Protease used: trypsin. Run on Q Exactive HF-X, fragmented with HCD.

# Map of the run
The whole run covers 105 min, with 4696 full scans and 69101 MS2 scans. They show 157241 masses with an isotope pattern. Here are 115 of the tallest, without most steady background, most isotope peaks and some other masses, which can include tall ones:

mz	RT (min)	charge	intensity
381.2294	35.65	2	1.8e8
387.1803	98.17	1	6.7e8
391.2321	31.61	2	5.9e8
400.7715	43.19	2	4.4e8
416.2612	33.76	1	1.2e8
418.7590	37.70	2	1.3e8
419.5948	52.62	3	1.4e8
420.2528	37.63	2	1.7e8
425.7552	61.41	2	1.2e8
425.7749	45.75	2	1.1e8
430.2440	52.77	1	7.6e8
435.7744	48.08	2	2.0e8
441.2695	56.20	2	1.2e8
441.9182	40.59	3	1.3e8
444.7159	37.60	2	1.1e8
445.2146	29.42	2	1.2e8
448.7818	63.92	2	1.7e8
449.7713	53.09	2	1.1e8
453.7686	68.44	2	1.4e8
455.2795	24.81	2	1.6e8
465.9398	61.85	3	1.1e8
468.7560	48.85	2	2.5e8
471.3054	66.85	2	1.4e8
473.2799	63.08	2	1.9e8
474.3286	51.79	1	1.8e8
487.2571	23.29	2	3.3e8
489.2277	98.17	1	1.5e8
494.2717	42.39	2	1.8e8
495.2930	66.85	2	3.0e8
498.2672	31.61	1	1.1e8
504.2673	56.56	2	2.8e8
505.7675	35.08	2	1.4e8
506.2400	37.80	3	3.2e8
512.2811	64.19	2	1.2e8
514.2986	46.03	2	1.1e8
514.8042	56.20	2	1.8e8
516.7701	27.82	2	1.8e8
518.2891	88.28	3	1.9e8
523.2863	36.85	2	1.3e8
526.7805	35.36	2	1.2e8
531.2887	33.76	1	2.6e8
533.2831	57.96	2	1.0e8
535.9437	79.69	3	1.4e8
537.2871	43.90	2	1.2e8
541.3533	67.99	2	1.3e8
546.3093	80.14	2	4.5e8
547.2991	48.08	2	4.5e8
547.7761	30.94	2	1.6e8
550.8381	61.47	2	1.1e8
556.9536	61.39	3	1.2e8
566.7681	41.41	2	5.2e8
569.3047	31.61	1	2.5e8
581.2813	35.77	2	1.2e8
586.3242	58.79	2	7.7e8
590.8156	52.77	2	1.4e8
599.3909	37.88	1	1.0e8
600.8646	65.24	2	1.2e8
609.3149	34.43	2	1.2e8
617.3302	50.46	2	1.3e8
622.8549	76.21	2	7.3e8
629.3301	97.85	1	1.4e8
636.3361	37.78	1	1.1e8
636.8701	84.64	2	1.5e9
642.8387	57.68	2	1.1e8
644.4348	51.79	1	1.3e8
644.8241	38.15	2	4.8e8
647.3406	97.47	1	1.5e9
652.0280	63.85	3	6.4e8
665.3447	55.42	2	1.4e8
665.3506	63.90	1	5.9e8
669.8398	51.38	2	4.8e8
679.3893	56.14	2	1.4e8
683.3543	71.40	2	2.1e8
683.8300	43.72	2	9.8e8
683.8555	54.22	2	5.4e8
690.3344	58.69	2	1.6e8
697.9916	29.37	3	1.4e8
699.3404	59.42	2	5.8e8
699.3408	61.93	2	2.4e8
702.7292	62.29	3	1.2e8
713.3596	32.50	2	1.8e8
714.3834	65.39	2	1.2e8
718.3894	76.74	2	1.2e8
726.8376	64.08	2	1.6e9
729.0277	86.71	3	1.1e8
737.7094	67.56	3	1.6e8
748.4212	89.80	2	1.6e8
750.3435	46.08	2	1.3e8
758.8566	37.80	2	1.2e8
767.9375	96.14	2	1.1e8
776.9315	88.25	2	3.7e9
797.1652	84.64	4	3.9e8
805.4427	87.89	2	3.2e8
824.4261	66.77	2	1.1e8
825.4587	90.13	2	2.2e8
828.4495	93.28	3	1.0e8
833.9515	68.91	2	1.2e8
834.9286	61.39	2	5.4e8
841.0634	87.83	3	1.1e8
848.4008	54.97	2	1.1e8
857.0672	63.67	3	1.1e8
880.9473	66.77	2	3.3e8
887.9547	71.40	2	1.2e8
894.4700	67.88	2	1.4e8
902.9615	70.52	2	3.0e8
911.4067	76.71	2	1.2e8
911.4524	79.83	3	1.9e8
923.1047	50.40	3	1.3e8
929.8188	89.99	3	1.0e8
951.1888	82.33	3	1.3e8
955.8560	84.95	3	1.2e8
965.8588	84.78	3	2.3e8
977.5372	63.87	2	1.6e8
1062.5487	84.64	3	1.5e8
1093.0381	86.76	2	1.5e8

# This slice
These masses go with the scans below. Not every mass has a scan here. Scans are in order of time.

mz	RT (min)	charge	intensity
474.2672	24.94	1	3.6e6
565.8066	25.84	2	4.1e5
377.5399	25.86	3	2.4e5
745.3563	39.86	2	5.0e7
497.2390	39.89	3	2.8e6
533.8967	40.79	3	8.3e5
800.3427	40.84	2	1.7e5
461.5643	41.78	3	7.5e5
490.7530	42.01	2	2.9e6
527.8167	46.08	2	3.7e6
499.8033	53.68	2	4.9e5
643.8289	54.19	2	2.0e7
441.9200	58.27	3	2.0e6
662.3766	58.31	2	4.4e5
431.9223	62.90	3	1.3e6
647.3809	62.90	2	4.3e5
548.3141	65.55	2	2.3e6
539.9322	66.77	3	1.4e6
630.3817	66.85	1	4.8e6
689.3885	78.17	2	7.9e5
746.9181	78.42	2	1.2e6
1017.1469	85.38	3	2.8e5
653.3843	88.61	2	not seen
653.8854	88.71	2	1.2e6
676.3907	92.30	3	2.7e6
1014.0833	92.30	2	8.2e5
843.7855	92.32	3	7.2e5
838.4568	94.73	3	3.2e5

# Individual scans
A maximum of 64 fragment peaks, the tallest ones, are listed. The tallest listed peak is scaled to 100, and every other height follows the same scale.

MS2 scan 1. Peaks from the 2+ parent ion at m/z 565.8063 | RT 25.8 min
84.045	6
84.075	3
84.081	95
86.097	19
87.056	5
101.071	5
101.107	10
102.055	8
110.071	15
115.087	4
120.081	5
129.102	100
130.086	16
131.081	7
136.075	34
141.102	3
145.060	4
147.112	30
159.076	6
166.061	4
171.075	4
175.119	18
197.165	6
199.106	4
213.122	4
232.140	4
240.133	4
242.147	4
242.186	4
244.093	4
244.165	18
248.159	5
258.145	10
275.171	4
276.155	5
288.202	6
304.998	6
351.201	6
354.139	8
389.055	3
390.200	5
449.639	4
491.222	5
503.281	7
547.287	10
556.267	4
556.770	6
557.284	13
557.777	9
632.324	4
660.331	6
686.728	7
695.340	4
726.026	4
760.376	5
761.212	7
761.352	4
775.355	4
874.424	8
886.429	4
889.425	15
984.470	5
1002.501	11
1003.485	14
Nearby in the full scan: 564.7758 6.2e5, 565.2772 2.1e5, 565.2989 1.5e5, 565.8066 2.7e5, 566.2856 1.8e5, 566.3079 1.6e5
Identified fragments:
84.045,immonium E-H2O
84.081,immonium K-NH3
86.097,immonium L/I
87.056,immonium N
101.071,immonium Q
101.107,a_1
102.055,immonium E
129.102,y_1-H2O
130.086,y_1-NH3
147.112,y_1
242.186,b_2
258.145,y_2-H2O
276.155,y_2
390.200,y_3
503.281,y_4
632.324,y_5
760.376,y_6
889.425,y_7
1002.501,y_8
Plausible peptides:
- KLEQELNEK (prob. 0.99)

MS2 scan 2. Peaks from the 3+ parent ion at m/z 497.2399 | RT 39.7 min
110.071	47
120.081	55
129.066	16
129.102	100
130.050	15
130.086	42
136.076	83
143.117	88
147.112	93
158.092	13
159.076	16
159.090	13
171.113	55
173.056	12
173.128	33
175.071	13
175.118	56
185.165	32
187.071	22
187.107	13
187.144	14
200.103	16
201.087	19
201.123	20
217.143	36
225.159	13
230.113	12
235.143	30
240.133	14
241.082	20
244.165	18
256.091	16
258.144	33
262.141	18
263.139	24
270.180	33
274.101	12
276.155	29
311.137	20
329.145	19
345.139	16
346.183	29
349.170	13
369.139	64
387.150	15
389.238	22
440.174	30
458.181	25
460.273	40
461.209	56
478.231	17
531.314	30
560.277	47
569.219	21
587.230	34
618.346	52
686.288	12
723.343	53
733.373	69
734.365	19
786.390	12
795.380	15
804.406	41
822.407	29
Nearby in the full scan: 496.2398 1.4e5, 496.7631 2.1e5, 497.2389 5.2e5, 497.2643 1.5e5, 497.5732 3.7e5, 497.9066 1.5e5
Identified fragments:
129.102,y_1-H2O
130.086,y_1-NH3
147.112,y_1
230.113,internal SAA
241.082,b_2-H2O
256.091,internal ADS-H2O
258.144,y_2-H2O
274.101,internal ADS
276.155,y_2
311.137,internal EQA-H2O
329.145,internal EQA
345.139,internal ADSA
369.139,b_3-H2O
387.150,b_3
389.238,y_3
440.174,b_4-H2O
458.181,b_4
460.273,y_4
531.314,y_5
569.219,b_5-H2O
587.230,b_5
618.346,y_6
686.288,b_6
733.373,y_7
786.390,y_8-H2O
804.406,y_8
Plausible peptides:
- EEQAEVADSAALEK (prob. 0.99)

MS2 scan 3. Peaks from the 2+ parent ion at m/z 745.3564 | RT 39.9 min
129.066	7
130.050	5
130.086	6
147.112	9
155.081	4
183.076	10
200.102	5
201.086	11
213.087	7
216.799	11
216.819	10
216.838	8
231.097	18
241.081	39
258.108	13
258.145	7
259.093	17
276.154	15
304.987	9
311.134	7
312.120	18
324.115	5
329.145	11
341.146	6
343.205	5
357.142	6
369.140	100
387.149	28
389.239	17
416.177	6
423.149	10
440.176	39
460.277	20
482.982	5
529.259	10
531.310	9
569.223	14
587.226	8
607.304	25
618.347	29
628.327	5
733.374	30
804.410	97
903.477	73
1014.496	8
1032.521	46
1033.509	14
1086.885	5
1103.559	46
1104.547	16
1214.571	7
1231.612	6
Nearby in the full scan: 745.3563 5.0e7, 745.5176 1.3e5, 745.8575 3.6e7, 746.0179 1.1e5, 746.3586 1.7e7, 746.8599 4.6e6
Same neutral mass as scan 2, at another charge and at about the same time. The peaks in common include scan 2's y_1, y_2, y_3, y_4, y_5, y_6, y_7 and y_8.
Identified fragments:
130.086,y_1-NH3
147.112,y_1
183.076,internal AE-H2O
200.102,internal QA
201.086,internal AE
231.097,a_2
241.081,b_2-H2O
258.108,internal EQ
258.145,y_2-H2O
259.093,b_2
276.154,y_2
311.134,internal EQA-H2O
329.145,internal EQA
369.140,b_3-H2O
387.149,b_3
389.239,y_3
440.176,b_4-H2O
460.277,y_4
531.310,y_5
569.223,b_5-H2O
587.226,b_5
607.304,y_12-H2O²⁺
618.347,y_6
733.374,y_7
804.410,y_8
903.477,y_9
1014.496,y_10-H2O
1032.521,y_10
1103.559,y_11
1214.571,b_12
1231.612,y_12
Plausible peptides:
- EEQAEVADSAALEK (prob. 0.99)

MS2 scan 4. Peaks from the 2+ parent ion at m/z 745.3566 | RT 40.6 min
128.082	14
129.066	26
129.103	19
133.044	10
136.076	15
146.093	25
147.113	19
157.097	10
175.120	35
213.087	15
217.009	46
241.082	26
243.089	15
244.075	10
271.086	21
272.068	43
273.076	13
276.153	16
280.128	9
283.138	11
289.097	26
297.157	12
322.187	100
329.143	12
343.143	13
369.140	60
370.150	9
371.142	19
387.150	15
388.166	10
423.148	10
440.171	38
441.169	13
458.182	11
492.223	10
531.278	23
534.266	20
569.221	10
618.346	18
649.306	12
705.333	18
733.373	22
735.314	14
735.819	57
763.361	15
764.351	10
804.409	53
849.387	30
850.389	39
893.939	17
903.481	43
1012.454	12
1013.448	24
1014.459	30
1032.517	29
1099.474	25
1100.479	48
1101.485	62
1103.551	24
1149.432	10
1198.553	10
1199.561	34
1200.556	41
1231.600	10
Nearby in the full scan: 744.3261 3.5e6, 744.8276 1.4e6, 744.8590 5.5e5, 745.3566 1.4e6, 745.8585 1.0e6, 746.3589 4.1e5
The same precursor as scan 3. Shared peaks include that scan's y_2, y_6, y_7, y_8, y_9, y_10, y_11 and y_12.
Identified fragments:
129.103,y_1-H2O
147.113,y_1
241.082,b_2-H2O
276.153,y_2
329.143,internal EQA
369.140,b_3-H2O
387.150,b_3
440.171,b_4-H2O
441.169,b_4-NH3
458.182,b_4
569.221,b_5-H2O
618.346,y_6
733.373,y_7
804.409,y_8
903.481,y_9
1032.517,y_10
1101.485,b_11
1103.551,y_11
1231.600,y_12
Plausible peptides:
- EEQAEVADSAALEK (prob. 0.99)

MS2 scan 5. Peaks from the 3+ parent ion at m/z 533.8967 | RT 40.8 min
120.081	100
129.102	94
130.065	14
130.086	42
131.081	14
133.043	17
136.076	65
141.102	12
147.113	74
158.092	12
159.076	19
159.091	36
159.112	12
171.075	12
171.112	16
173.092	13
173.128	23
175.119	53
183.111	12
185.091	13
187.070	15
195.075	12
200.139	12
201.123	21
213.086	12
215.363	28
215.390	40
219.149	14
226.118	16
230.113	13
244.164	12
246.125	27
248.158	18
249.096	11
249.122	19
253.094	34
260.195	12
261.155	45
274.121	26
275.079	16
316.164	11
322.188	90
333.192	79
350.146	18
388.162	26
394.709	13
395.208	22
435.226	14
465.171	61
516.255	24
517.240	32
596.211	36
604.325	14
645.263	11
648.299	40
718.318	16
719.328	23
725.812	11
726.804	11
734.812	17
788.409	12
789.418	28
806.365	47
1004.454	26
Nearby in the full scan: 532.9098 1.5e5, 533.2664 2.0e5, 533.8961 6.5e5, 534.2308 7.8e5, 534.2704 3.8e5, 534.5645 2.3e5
Identified fragments:
129.102,y_1-H2O
130.086,y_1-NH3
147.113,y_1
159.091,immonium W
316.164,y_2-NH3
333.192,y_2
350.146,internal PDH
465.171,internal PDHD
596.211,b_5
648.299,y_5
719.328,y_6
725.812,y_13-H2O²⁺
734.812,y_13²⁺
806.365,y_7
1004.454,y_9
Plausible peptides:
- MPDHDPTSADAEWK (prob. 0.99)

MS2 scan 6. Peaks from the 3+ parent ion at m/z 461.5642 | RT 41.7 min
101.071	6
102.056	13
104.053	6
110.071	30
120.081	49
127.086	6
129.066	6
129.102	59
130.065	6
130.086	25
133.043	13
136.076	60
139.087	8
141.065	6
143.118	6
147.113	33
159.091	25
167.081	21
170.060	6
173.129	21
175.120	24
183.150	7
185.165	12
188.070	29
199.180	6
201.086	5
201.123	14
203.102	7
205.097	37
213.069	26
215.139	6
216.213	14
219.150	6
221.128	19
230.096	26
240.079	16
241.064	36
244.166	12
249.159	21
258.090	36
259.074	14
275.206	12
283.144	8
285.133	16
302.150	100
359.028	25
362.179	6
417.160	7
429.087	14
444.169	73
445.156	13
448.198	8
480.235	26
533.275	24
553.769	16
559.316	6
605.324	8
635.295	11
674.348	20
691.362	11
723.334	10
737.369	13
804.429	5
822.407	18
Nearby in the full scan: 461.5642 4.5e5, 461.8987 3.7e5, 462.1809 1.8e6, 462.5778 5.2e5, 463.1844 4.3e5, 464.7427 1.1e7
Identified fragments:
102.056,immonium E
104.053,immonium M
110.071,immonium H
120.081,immonium F
129.102,y_1-H2O
130.086,y_1-NH3
136.076,immonium Y
147.113,y_1
249.159,a_2
275.206,y_2
417.160,internal GETE
448.198,internal YFH
480.235,y_8²⁺
553.769,y_9²⁺
635.295,y_10²⁺
691.362,y_6
822.407,y_7
Plausible peptides:
- LYFHMGETEKK (prob. 0.99)

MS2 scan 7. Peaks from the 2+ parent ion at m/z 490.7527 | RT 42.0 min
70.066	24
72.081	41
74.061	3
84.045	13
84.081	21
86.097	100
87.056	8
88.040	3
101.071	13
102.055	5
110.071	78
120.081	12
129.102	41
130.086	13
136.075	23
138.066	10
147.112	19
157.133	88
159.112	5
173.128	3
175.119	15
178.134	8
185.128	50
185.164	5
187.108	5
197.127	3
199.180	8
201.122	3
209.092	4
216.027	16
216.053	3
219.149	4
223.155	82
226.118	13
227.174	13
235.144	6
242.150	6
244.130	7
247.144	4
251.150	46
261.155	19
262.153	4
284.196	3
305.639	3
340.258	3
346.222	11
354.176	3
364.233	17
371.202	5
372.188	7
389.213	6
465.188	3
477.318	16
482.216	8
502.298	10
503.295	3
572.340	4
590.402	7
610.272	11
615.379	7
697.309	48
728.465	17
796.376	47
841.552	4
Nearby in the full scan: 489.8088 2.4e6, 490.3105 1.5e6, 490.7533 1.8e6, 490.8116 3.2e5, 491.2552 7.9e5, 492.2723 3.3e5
Identified fragments:
72.081,immonium V
84.045,immonium Q-NH3
86.097,immonium L/I
101.071,immonium Q
120.081,immonium F
157.133,a_2
175.119,y_1
185.128,b_2
284.196,b_3
305.639,y_4²⁺
465.188,y_3-NH3
482.216,y_3
610.272,y_4
697.309,y_5
796.376,y_6
Plausible peptides:
- AIVSQC[+57.0215]FR (prob. 0.98)

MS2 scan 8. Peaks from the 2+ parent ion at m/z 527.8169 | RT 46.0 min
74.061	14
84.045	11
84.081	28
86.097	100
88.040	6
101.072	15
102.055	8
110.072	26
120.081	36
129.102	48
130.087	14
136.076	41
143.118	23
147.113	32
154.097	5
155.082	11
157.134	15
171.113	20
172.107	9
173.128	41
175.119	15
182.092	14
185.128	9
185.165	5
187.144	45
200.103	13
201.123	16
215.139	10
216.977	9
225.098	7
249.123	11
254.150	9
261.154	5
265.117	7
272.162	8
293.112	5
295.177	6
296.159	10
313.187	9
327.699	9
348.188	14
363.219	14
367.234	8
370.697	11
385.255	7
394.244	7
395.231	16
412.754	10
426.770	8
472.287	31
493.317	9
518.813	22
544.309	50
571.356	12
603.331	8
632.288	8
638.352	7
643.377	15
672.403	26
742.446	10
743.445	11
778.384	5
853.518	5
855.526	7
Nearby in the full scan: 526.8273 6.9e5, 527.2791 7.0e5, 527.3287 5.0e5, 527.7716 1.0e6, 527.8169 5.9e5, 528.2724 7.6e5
Identified fragments:
84.045,immonium Q-NH3
84.081,immonium K-NH3
86.097,immonium L/I
101.072,a_1
129.102,y_1-H2O
130.087,y_1-NH3
147.113,y_1
172.107,a_2
182.092,b_2-H2O
200.103,b_2
261.154,y_2
295.177,b_3-H2O
296.159,b_3-NH3
313.187,b_3
348.188,y_3
394.244,b_4-H2O
395.231,b_4-NH3
493.317,b_5-H2O
518.813,parent-H2O²⁺
544.309,y_5
643.377,y_6
742.446,y_7
855.526,y_8
Plausible peptides:
- QAIVVPVSNK (prob. 0.99)

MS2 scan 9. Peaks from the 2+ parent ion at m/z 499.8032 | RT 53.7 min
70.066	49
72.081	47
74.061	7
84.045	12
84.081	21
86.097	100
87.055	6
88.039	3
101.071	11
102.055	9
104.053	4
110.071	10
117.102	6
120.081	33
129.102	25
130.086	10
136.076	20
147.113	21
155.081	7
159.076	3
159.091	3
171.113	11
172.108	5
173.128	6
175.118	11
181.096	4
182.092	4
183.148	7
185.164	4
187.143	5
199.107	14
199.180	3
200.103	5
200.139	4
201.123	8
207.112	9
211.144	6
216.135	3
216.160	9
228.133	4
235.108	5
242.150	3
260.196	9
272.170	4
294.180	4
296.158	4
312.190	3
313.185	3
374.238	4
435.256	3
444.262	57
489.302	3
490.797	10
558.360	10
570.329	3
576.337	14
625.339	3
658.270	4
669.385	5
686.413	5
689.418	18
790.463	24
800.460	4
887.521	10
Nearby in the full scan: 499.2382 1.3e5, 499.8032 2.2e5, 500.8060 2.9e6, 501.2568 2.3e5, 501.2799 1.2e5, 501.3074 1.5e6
Identified fragments:
84.045,immonium Q-NH3
84.081,immonium K-NH3
86.097,immonium L/I
87.055,immonium N
101.071,a_1
129.102,y_1-H2O
130.086,y_1-NH3
147.113,y_1
172.108,a_2
182.092,b_2-H2O
200.103,b_2
260.196,y_2
296.158,b_3-NH3
313.185,b_3
374.238,y_3
490.797,parent-H2O²⁺
558.360,y_5
669.385,y_6-NH3
686.413,y_6
Plausible peptides:
- QALQALNLK (prob. 0.99)

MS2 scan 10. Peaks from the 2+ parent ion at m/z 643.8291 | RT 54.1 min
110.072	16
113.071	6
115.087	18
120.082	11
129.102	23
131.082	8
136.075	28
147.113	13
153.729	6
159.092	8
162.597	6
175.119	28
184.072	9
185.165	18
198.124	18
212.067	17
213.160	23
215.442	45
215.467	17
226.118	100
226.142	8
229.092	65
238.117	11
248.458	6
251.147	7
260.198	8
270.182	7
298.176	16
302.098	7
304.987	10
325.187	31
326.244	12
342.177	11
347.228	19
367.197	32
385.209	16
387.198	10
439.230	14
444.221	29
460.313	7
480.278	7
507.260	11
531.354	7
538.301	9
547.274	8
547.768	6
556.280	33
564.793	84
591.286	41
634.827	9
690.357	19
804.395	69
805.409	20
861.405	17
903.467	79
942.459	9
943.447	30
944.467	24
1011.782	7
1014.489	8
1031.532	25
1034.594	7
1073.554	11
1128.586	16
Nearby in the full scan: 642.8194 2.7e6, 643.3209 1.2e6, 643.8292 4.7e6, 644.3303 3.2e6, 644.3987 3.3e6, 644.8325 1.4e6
Identified fragments: none made
Plausible peptides: no confident match

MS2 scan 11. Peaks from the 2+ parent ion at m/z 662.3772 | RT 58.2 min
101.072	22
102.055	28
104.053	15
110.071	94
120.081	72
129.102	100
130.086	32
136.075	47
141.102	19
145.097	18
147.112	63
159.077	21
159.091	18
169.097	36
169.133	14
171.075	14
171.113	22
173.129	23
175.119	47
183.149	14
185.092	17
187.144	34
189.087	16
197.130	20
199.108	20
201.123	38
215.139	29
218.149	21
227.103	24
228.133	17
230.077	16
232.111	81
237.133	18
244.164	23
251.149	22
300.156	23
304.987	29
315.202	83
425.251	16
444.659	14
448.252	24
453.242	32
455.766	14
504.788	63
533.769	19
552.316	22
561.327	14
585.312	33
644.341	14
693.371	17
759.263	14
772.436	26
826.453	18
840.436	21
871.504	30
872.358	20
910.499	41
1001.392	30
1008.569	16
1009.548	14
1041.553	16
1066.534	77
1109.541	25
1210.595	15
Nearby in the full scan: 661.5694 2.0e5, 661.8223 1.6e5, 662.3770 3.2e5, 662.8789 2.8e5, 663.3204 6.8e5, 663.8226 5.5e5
Identified fragments:
104.053,immonium M
110.071,immonium H
129.102,y_1-H2O
130.086,y_1-NH3
147.112,y_1
185.092,b_2-H2O
201.123,y_2-NH3
218.149,y_2
315.202,y_3
425.251,a_4
453.242,b_4
504.788,y_9²⁺
552.316,b_5
561.327,y_10²⁺
772.436,y_7
871.504,y_8
1008.569,y_9
1009.548,b_9
Plausible peptides:
- TTLHVMINVPAK (prob. 0.99)

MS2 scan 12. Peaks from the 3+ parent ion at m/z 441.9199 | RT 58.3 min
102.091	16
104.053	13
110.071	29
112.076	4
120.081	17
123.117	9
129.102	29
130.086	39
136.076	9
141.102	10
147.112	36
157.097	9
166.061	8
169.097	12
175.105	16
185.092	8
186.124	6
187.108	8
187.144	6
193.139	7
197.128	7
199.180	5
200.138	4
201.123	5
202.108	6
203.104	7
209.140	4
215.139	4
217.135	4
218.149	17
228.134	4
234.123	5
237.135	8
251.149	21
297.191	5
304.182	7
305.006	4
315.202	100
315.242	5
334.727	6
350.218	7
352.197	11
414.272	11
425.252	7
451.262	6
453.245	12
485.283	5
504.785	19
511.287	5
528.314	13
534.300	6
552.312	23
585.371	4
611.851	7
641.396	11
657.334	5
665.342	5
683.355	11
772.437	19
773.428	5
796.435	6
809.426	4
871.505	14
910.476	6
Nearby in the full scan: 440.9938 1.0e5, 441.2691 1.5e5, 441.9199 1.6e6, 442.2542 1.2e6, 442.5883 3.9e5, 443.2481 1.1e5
The same neutral mass as scan 11, at another charge and at about the same time. Recurring here: scan 11's b_4, b_5, y_1, y_2, y_3, y_7, y_8 and y_9²⁺.
Identified fragments:
104.053,immonium M
110.071,immonium H
129.102,y_1-H2O
130.086,y_1-NH3
141.102,internal PA-CO
147.112,y_1
169.097,internal PA
175.105,a_2
185.092,b_2-H2O
187.144,internal TL-CO
197.128,internal VP
200.138,y_2-H2O
201.123,y_2-NH3
203.104,b_2
209.140,internal HV-CO
215.139,internal TL
218.149,y_2
228.134,internal IN
237.135,internal HV
251.149,internal LH
297.191,y_3-H2O
315.202,y_3
350.218,internal LHV
352.197,internal TLH
414.272,y_4
425.252,a_4
451.262,internal TLHV
453.245,b_4
504.785,y_9²⁺
511.287,y_5-NH3
528.314,y_5
534.300,b_5-H2O
552.312,b_5
611.851,y_11²⁺
641.396,y_6
665.342,b_6-H2O
683.355,b_6
772.437,y_7
796.435,b_7
871.505,y_8
910.476,b_8
Plausible peptides:
- TTLHVMINVPAK (prob. 0.99)

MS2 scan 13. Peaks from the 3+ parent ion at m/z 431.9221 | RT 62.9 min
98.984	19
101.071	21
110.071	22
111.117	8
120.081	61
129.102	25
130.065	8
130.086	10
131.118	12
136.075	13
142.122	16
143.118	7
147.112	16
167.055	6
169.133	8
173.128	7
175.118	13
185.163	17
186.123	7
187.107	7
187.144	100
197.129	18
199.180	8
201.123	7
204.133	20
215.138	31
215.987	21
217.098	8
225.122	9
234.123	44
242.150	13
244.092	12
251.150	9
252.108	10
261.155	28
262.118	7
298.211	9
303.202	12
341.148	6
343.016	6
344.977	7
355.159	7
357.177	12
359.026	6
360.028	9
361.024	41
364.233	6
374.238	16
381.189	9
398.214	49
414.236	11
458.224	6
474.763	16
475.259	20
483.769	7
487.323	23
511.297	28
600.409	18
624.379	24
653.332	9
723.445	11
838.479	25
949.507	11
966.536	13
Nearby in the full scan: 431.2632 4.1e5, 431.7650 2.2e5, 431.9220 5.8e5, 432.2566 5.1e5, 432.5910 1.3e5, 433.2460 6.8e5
Identified fragments:
101.071,immonium Q
110.071,immonium H
129.102,y_1-H2O
130.086,y_1-NH3
147.112,y_1
187.144,a_2
197.129,b_2-H2O
215.138,b_2
242.150,internal LQ
244.092,internal QD
251.150,internal IH
252.108,internal HN
261.155,y_2
357.177,internal LQD
364.233,internal IIH
381.189,y_3-NH3
398.214,y_3
458.224,internal TLQD
474.763,y_8-H2O²⁺
475.259,y_8-NH3²⁺
483.769,y_8²⁺
511.297,y_4
624.379,y_5
723.445,y_6
838.479,y_7
949.507,y_8-NH3
966.536,y_8
Plausible peptides:
- ITLQDVIIHNK (prob. 0.99)

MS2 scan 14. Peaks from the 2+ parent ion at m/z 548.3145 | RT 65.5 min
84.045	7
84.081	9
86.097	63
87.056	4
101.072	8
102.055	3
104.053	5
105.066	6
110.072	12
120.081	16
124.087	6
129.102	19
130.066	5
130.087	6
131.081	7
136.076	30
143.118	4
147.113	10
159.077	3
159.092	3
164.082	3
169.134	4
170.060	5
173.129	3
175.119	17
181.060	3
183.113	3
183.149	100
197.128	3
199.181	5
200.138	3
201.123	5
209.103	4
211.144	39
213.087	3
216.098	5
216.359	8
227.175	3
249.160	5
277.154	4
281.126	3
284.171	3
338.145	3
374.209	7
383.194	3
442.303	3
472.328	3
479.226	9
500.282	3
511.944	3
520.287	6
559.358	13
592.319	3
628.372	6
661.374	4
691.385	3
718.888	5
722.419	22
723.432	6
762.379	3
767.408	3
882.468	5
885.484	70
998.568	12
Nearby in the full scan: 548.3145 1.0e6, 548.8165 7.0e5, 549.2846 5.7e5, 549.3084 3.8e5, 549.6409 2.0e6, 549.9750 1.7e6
Identified fragments:
86.097,immonium L/I
136.076,immonium Y
173.129,internal SL-CO
175.119,y_1
183.113,internal SL-H2O
183.149,a_2
199.181,internal LI-CO
201.123,internal SL
211.144,b_2
227.175,internal LI
249.160,internal IY-CO
277.154,internal IY
374.209,b_3
472.328,y_4
559.358,y_5
722.419,y_6
885.484,y_7
998.568,y_8
Plausible peptides:
- PIYYSLIAR (prob. 0.99)

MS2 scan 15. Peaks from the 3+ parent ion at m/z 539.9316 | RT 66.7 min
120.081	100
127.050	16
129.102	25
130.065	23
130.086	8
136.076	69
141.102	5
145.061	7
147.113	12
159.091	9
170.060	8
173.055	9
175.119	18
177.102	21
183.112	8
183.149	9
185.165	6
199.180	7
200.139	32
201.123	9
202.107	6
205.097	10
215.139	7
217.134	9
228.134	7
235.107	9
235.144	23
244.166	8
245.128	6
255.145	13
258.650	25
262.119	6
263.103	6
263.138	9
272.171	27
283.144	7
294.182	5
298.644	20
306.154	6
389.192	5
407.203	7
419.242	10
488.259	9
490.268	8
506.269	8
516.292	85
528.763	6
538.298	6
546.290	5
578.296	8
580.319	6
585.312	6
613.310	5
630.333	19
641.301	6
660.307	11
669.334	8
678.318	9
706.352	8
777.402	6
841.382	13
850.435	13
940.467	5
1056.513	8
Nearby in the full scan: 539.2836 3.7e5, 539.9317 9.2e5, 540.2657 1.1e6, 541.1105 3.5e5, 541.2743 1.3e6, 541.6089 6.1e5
Identified fragments:
120.081,immonium F
136.076,immonium Y
145.061,a_2
173.055,b_2
175.119,y_1
183.112,internal TV-H2O
201.123,internal TV
217.134,internal PF-CO
235.144,internal VY-CO
245.128,internal PF
255.145,y_2-NH3
258.650,y_4²⁺
262.119,internal FN
263.138,internal VY
272.171,y_2
306.154,internal PAH
407.203,internal PAHT
419.242,y_3
506.269,internal PAHTV
516.292,y_4
613.310,y_5-NH3
630.333,y_5
660.307,b_7-H2O
669.334,internal PAHTVY
678.318,b_7
777.402,y_6
841.382,b_8
940.467,y_7
Plausible peptides:
- GDPAHTVYFNPFPR (prob. 0.99)

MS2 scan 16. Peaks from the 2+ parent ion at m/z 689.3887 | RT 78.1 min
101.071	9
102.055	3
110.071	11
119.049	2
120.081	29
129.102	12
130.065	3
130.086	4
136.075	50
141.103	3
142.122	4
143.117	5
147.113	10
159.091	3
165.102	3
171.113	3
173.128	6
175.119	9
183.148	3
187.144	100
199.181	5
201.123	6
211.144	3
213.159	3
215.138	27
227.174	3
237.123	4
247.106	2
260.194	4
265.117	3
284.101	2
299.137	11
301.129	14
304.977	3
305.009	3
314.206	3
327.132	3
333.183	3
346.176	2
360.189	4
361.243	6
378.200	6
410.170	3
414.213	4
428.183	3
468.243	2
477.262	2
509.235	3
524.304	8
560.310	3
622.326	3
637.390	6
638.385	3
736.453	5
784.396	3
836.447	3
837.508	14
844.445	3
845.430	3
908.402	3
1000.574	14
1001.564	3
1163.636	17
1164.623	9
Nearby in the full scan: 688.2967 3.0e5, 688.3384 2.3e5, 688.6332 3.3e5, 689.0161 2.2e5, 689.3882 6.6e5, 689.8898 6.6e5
Identified fragments:
129.102,y_1-H2O
130.086,y_1-NH3
136.075,immonium Y
147.113,y_1
173.128,internal TV-CO
187.144,a_2
201.123,internal TV
213.159,internal VL
215.138,b_2
237.123,internal YT-CO
247.106,internal YT-H2O
260.194,y_2
265.117,internal YT
299.137,internal YY-CO
314.206,internal TVL
327.132,internal YY
360.189,b_3-H2O
361.243,y_3
378.200,b_3
410.170,internal YYT-H2O
428.183,internal YYT
524.304,y_4
637.390,y_5
736.453,y_6
836.447,b_7-H2O
837.508,y_7
1000.574,y_8
1163.636,y_9
Plausible peptides:
- TIYYTVLYTIK (prob. 0.99)

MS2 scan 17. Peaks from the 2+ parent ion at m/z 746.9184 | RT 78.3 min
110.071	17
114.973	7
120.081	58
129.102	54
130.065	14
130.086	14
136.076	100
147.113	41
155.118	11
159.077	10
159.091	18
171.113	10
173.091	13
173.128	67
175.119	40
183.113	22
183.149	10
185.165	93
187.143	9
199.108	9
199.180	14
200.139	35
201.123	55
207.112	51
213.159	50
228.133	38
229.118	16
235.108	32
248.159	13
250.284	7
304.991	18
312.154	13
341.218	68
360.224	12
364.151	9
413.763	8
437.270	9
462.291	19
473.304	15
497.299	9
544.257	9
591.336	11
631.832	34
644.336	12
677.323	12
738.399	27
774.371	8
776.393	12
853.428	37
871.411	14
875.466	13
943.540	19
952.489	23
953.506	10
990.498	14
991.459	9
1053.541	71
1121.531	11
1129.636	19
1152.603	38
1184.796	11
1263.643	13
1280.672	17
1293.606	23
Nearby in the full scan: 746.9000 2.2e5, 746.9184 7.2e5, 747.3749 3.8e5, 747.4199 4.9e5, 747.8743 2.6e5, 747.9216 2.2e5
Identified fragments:
120.081,immonium F
129.102,y_1-H2O
130.086,y_1-NH3
147.113,y_1
185.165,a_2
213.159,b_2
248.159,y_2
341.218,b_3
462.291,y_4
591.336,y_5
631.832,y_11-H2O²⁺
738.399,y_6
853.428,y_7
952.489,y_8
1053.541,y_9
1152.603,y_10
1263.643,y_11-NH3
1280.672,y_11
Plausible peptides:
- LVQVTVDFETLTK (prob. 0.99)

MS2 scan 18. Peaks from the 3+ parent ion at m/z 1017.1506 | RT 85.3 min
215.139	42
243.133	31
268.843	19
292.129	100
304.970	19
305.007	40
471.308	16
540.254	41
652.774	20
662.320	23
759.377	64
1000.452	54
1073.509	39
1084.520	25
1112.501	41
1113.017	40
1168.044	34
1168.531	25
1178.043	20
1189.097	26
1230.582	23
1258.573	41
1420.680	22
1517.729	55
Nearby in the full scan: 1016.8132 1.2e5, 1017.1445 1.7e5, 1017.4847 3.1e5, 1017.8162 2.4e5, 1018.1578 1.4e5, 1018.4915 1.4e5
Identified fragments:
215.139,a_2
243.133,b_2
540.254,y_4
662.320,y_11²⁺
759.377,y_13²⁺
1073.509,y_9
1112.501,y_20²⁺
1168.044,y_21-NH3²⁺
1420.680,y_12
1517.729,y_13
Plausible peptides:
- EIYQYQGAATYENPPHIYALADSMFR as its M+1 isotope (prob. 0.40)
- EIYQYQGAATYEN[+0.9840]PPHIYALADSMFR (prob. 0.15)
Deamidation and a 13C precursor both add about 1 Da.

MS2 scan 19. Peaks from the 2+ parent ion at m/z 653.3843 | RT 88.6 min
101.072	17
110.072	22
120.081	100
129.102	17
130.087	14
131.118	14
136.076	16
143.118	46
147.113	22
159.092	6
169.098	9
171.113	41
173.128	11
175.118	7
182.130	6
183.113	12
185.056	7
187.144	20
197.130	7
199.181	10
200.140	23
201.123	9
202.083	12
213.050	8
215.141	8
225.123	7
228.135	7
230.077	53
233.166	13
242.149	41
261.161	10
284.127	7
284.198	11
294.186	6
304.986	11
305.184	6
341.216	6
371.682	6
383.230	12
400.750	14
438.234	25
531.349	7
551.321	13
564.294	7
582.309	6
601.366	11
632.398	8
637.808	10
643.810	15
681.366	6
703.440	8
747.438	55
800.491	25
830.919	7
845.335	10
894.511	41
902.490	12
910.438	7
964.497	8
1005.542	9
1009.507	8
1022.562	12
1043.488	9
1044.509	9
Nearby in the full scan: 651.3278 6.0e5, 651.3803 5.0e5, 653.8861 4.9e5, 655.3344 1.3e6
Identified fragments:
101.072,immonium Q
120.081,immonium F
129.102,y_1-H2O
130.087,y_1-NH3
143.118,a_2
147.113,y_1
171.113,b_2
284.198,b_3
294.186,y_2
341.216,internal VLQ
438.234,y_4
551.321,y_5
747.438,y_7
894.511,y_8
1005.542,y_9-NH3
1022.562,y_9
Plausible peptides:
- AVLQFPVIGSFK (prob. 0.99)
Probably mixed in: DNVPFHTVVFPATLLGTK/3 at m/z 652.69, with b_2 230.077, y_3 305.184, y_5 531.349, y_6 632.398, y_7 703.440, y_8 800.491, b_8 910.438, b_9 1009.507

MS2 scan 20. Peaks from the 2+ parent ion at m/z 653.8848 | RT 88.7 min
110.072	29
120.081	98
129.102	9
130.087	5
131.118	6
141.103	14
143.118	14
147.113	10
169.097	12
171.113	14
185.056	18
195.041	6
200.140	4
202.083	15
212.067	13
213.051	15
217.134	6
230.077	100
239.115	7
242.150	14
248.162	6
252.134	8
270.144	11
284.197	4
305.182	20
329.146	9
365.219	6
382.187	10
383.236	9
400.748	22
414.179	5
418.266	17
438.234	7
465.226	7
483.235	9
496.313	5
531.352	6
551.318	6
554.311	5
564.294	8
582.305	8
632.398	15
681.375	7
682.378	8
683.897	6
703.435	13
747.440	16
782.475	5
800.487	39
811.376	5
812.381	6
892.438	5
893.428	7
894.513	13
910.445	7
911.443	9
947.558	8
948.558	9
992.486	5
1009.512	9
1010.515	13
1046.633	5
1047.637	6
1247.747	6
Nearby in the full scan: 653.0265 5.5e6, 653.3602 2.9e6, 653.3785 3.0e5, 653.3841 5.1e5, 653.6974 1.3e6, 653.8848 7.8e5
Identified fragments:
120.081,immonium F
129.102,y_1-H2O
130.087,y_1-NH3
143.118,a_2
147.113,y_1
171.113,b_2
284.197,b_3
365.219,y_7-H2O²⁺
438.234,y_4
551.318,y_5
747.440,y_7
894.513,y_8
Plausible peptides:
- AVLQFPVIGSFK as its M+1 isotope (prob. 0.95)

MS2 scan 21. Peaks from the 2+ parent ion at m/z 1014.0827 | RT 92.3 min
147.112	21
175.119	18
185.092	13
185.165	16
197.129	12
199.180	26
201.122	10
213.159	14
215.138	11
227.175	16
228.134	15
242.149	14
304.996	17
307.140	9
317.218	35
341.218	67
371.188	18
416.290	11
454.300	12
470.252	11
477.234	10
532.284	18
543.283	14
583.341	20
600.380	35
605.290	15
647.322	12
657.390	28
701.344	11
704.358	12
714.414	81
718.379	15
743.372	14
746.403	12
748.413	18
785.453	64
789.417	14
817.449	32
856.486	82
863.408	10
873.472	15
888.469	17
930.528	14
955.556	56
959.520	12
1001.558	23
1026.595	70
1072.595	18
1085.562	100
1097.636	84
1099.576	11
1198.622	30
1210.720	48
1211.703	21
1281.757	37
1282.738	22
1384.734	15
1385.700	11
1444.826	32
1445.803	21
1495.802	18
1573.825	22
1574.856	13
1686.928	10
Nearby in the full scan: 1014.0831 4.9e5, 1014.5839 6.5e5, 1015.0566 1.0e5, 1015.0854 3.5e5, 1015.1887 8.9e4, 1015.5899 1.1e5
Identified fragments:
147.112,y_1
185.092,internal PS
185.165,a_2
213.159,b_2
228.134,internal VQ
242.149,internal QI
317.218,y_3
341.218,b_3
416.290,y_4
454.300,b_4
477.234,internal IEYA
583.341,b_5
600.380,y_6
657.390,y_7
714.414,y_8
746.403,b_6
785.453,y_9
817.449,b_7
856.486,y_10
930.528,b_8
955.556,y_11
1001.558,b_9
1026.595,y_12
1072.595,b_10
1097.636,y_13
1210.720,y_14
1281.757,y_15
1444.826,y_16
1686.928,y_18
Plausible peptides:
- LVQIEYALAAVAAGGPSVGIK (prob. 0.99)

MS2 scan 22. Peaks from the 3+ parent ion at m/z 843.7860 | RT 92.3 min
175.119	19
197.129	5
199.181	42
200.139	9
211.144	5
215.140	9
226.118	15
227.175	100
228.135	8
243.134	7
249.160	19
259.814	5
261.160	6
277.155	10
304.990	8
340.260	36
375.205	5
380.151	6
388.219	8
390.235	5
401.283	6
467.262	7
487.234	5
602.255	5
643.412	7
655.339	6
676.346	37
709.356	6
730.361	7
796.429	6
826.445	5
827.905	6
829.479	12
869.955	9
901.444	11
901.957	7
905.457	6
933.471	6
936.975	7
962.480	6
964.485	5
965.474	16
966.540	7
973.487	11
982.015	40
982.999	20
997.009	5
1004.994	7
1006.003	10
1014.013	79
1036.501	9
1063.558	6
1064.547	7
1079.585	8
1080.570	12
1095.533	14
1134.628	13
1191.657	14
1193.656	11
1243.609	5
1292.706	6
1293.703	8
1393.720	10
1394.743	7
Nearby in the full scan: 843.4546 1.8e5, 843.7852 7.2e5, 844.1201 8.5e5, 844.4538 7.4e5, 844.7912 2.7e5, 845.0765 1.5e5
Identified fragments:
175.119,y_1
199.181,a_2
215.140,internal EL-CO
226.118,internal PGA
227.175,b_2
243.134,internal EL
249.160,internal LY-CO
277.155,internal LY
340.260,b_3
390.235,internal LLY
401.283,y_3
643.412,y_5
829.479,y_6
901.444,y_15²⁺
936.975,y_16²⁺
965.474,y_17²⁺
966.540,y_7
982.015,y_18-CH4SO²⁺
1004.994,y_18-H2O²⁺
1014.013,y_18²⁺
1095.533,y_19²⁺
1134.628,y_9
1191.657,y_10
1292.706,y_11
1293.703,y_11 M+1
Plausible peptides:
- LLLYPGAFNM[+15.9949]TTGPAHWELLIR (prob. 0.99)

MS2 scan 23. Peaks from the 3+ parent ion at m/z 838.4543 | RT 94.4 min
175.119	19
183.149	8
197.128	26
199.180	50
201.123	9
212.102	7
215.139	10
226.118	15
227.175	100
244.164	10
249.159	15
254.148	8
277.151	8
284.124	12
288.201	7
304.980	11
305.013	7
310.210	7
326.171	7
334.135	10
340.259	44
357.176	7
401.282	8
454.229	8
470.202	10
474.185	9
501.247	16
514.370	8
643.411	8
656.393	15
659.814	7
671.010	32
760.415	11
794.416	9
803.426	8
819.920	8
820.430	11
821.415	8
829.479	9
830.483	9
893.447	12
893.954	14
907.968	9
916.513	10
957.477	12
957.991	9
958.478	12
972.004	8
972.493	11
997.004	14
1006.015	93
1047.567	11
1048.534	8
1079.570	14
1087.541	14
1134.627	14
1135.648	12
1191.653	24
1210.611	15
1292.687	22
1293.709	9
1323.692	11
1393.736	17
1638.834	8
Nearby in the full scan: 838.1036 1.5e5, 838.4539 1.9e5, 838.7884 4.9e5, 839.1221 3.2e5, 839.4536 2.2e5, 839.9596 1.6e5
Relative to scan 22, the neutral mass is about 16.00 Da lighter. Recurring here: that scan's b_3, y_1, y_3, y_5, y_6, y_9, y_10 and y_11. Shifted by that mass, divided by the ion's charge: scan 22's y_15²⁺ to 893.447, y_17²⁺ to 957.477, y_18²⁺ to 1006.015, y_19²⁺ to 1087.541.
Identified fragments:
175.119,y_1
199.180,a_2
226.118,internal PGA
227.175,b_2
249.159,internal LY-CO
277.151,internal LY
288.201,y_2
340.259,b_3
357.176,internal TTGP
401.282,y_3
514.370,y_4
643.411,y_5
819.920,y_14²⁺
829.479,y_6
830.483,y_6 M+1
893.447,y_15²⁺
893.954,y_15²⁺ M+1
957.477,y_17²⁺
997.004,y_18-H2O²⁺
1006.015,y_18²⁺
1048.534,b_19-NH3²⁺
1087.541,y_19²⁺
1134.627,y_9
1191.653,y_10
1292.687,y_11
1393.736,y_12
1638.834,y_14
Plausible peptides:
- LLLYPGAFNMTTGPAHWELLIR (prob. 0.99)

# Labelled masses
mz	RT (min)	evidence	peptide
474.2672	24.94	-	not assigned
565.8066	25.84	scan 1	KLEQELNEK
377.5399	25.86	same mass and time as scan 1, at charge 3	KLEQELNEK
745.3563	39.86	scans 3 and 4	EEQAEVADSAALEK
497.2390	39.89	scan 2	EEQAEVADSAALEK
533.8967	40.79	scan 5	MPDHDPTSADAEWK
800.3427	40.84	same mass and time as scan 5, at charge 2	MPDHDPTSADAEWK
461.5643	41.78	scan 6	LYFHMGETEKK
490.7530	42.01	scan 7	AIVSQC[+57.0215]FR
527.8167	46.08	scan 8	QAIVVPVSNK
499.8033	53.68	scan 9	QALQALNLK
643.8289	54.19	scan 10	not assigned
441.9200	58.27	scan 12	TTLHVMINVPAK
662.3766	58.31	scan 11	TTLHVMINVPAK
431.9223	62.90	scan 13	ITLQDVIIHNK
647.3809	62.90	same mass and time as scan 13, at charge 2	ITLQDVIIHNK
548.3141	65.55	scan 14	PIYYSLIAR
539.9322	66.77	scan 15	GDPAHTVYFNPFPR
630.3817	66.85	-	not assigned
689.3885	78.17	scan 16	TIYYTVLYTIK
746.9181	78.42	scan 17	LVQVTVDFETLTK
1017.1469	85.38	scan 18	EIYQYQGAATYENPPHIYALADSMFR as its M+1 isotope (only a guess)
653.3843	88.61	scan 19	AVLQFPVIGSFK
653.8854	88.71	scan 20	AVLQFPVIGSFK as its M+1 isotope
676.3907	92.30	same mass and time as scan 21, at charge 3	LVQIEYALAAVAAGGPSVGIK
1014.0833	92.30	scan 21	LVQIEYALAAVAAGGPSVGIK
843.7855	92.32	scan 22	LLLYPGAFNM[+15.9949]TTGPAHWELLIR
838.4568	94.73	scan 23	LLLYPGAFNMTTGPAHWELLIR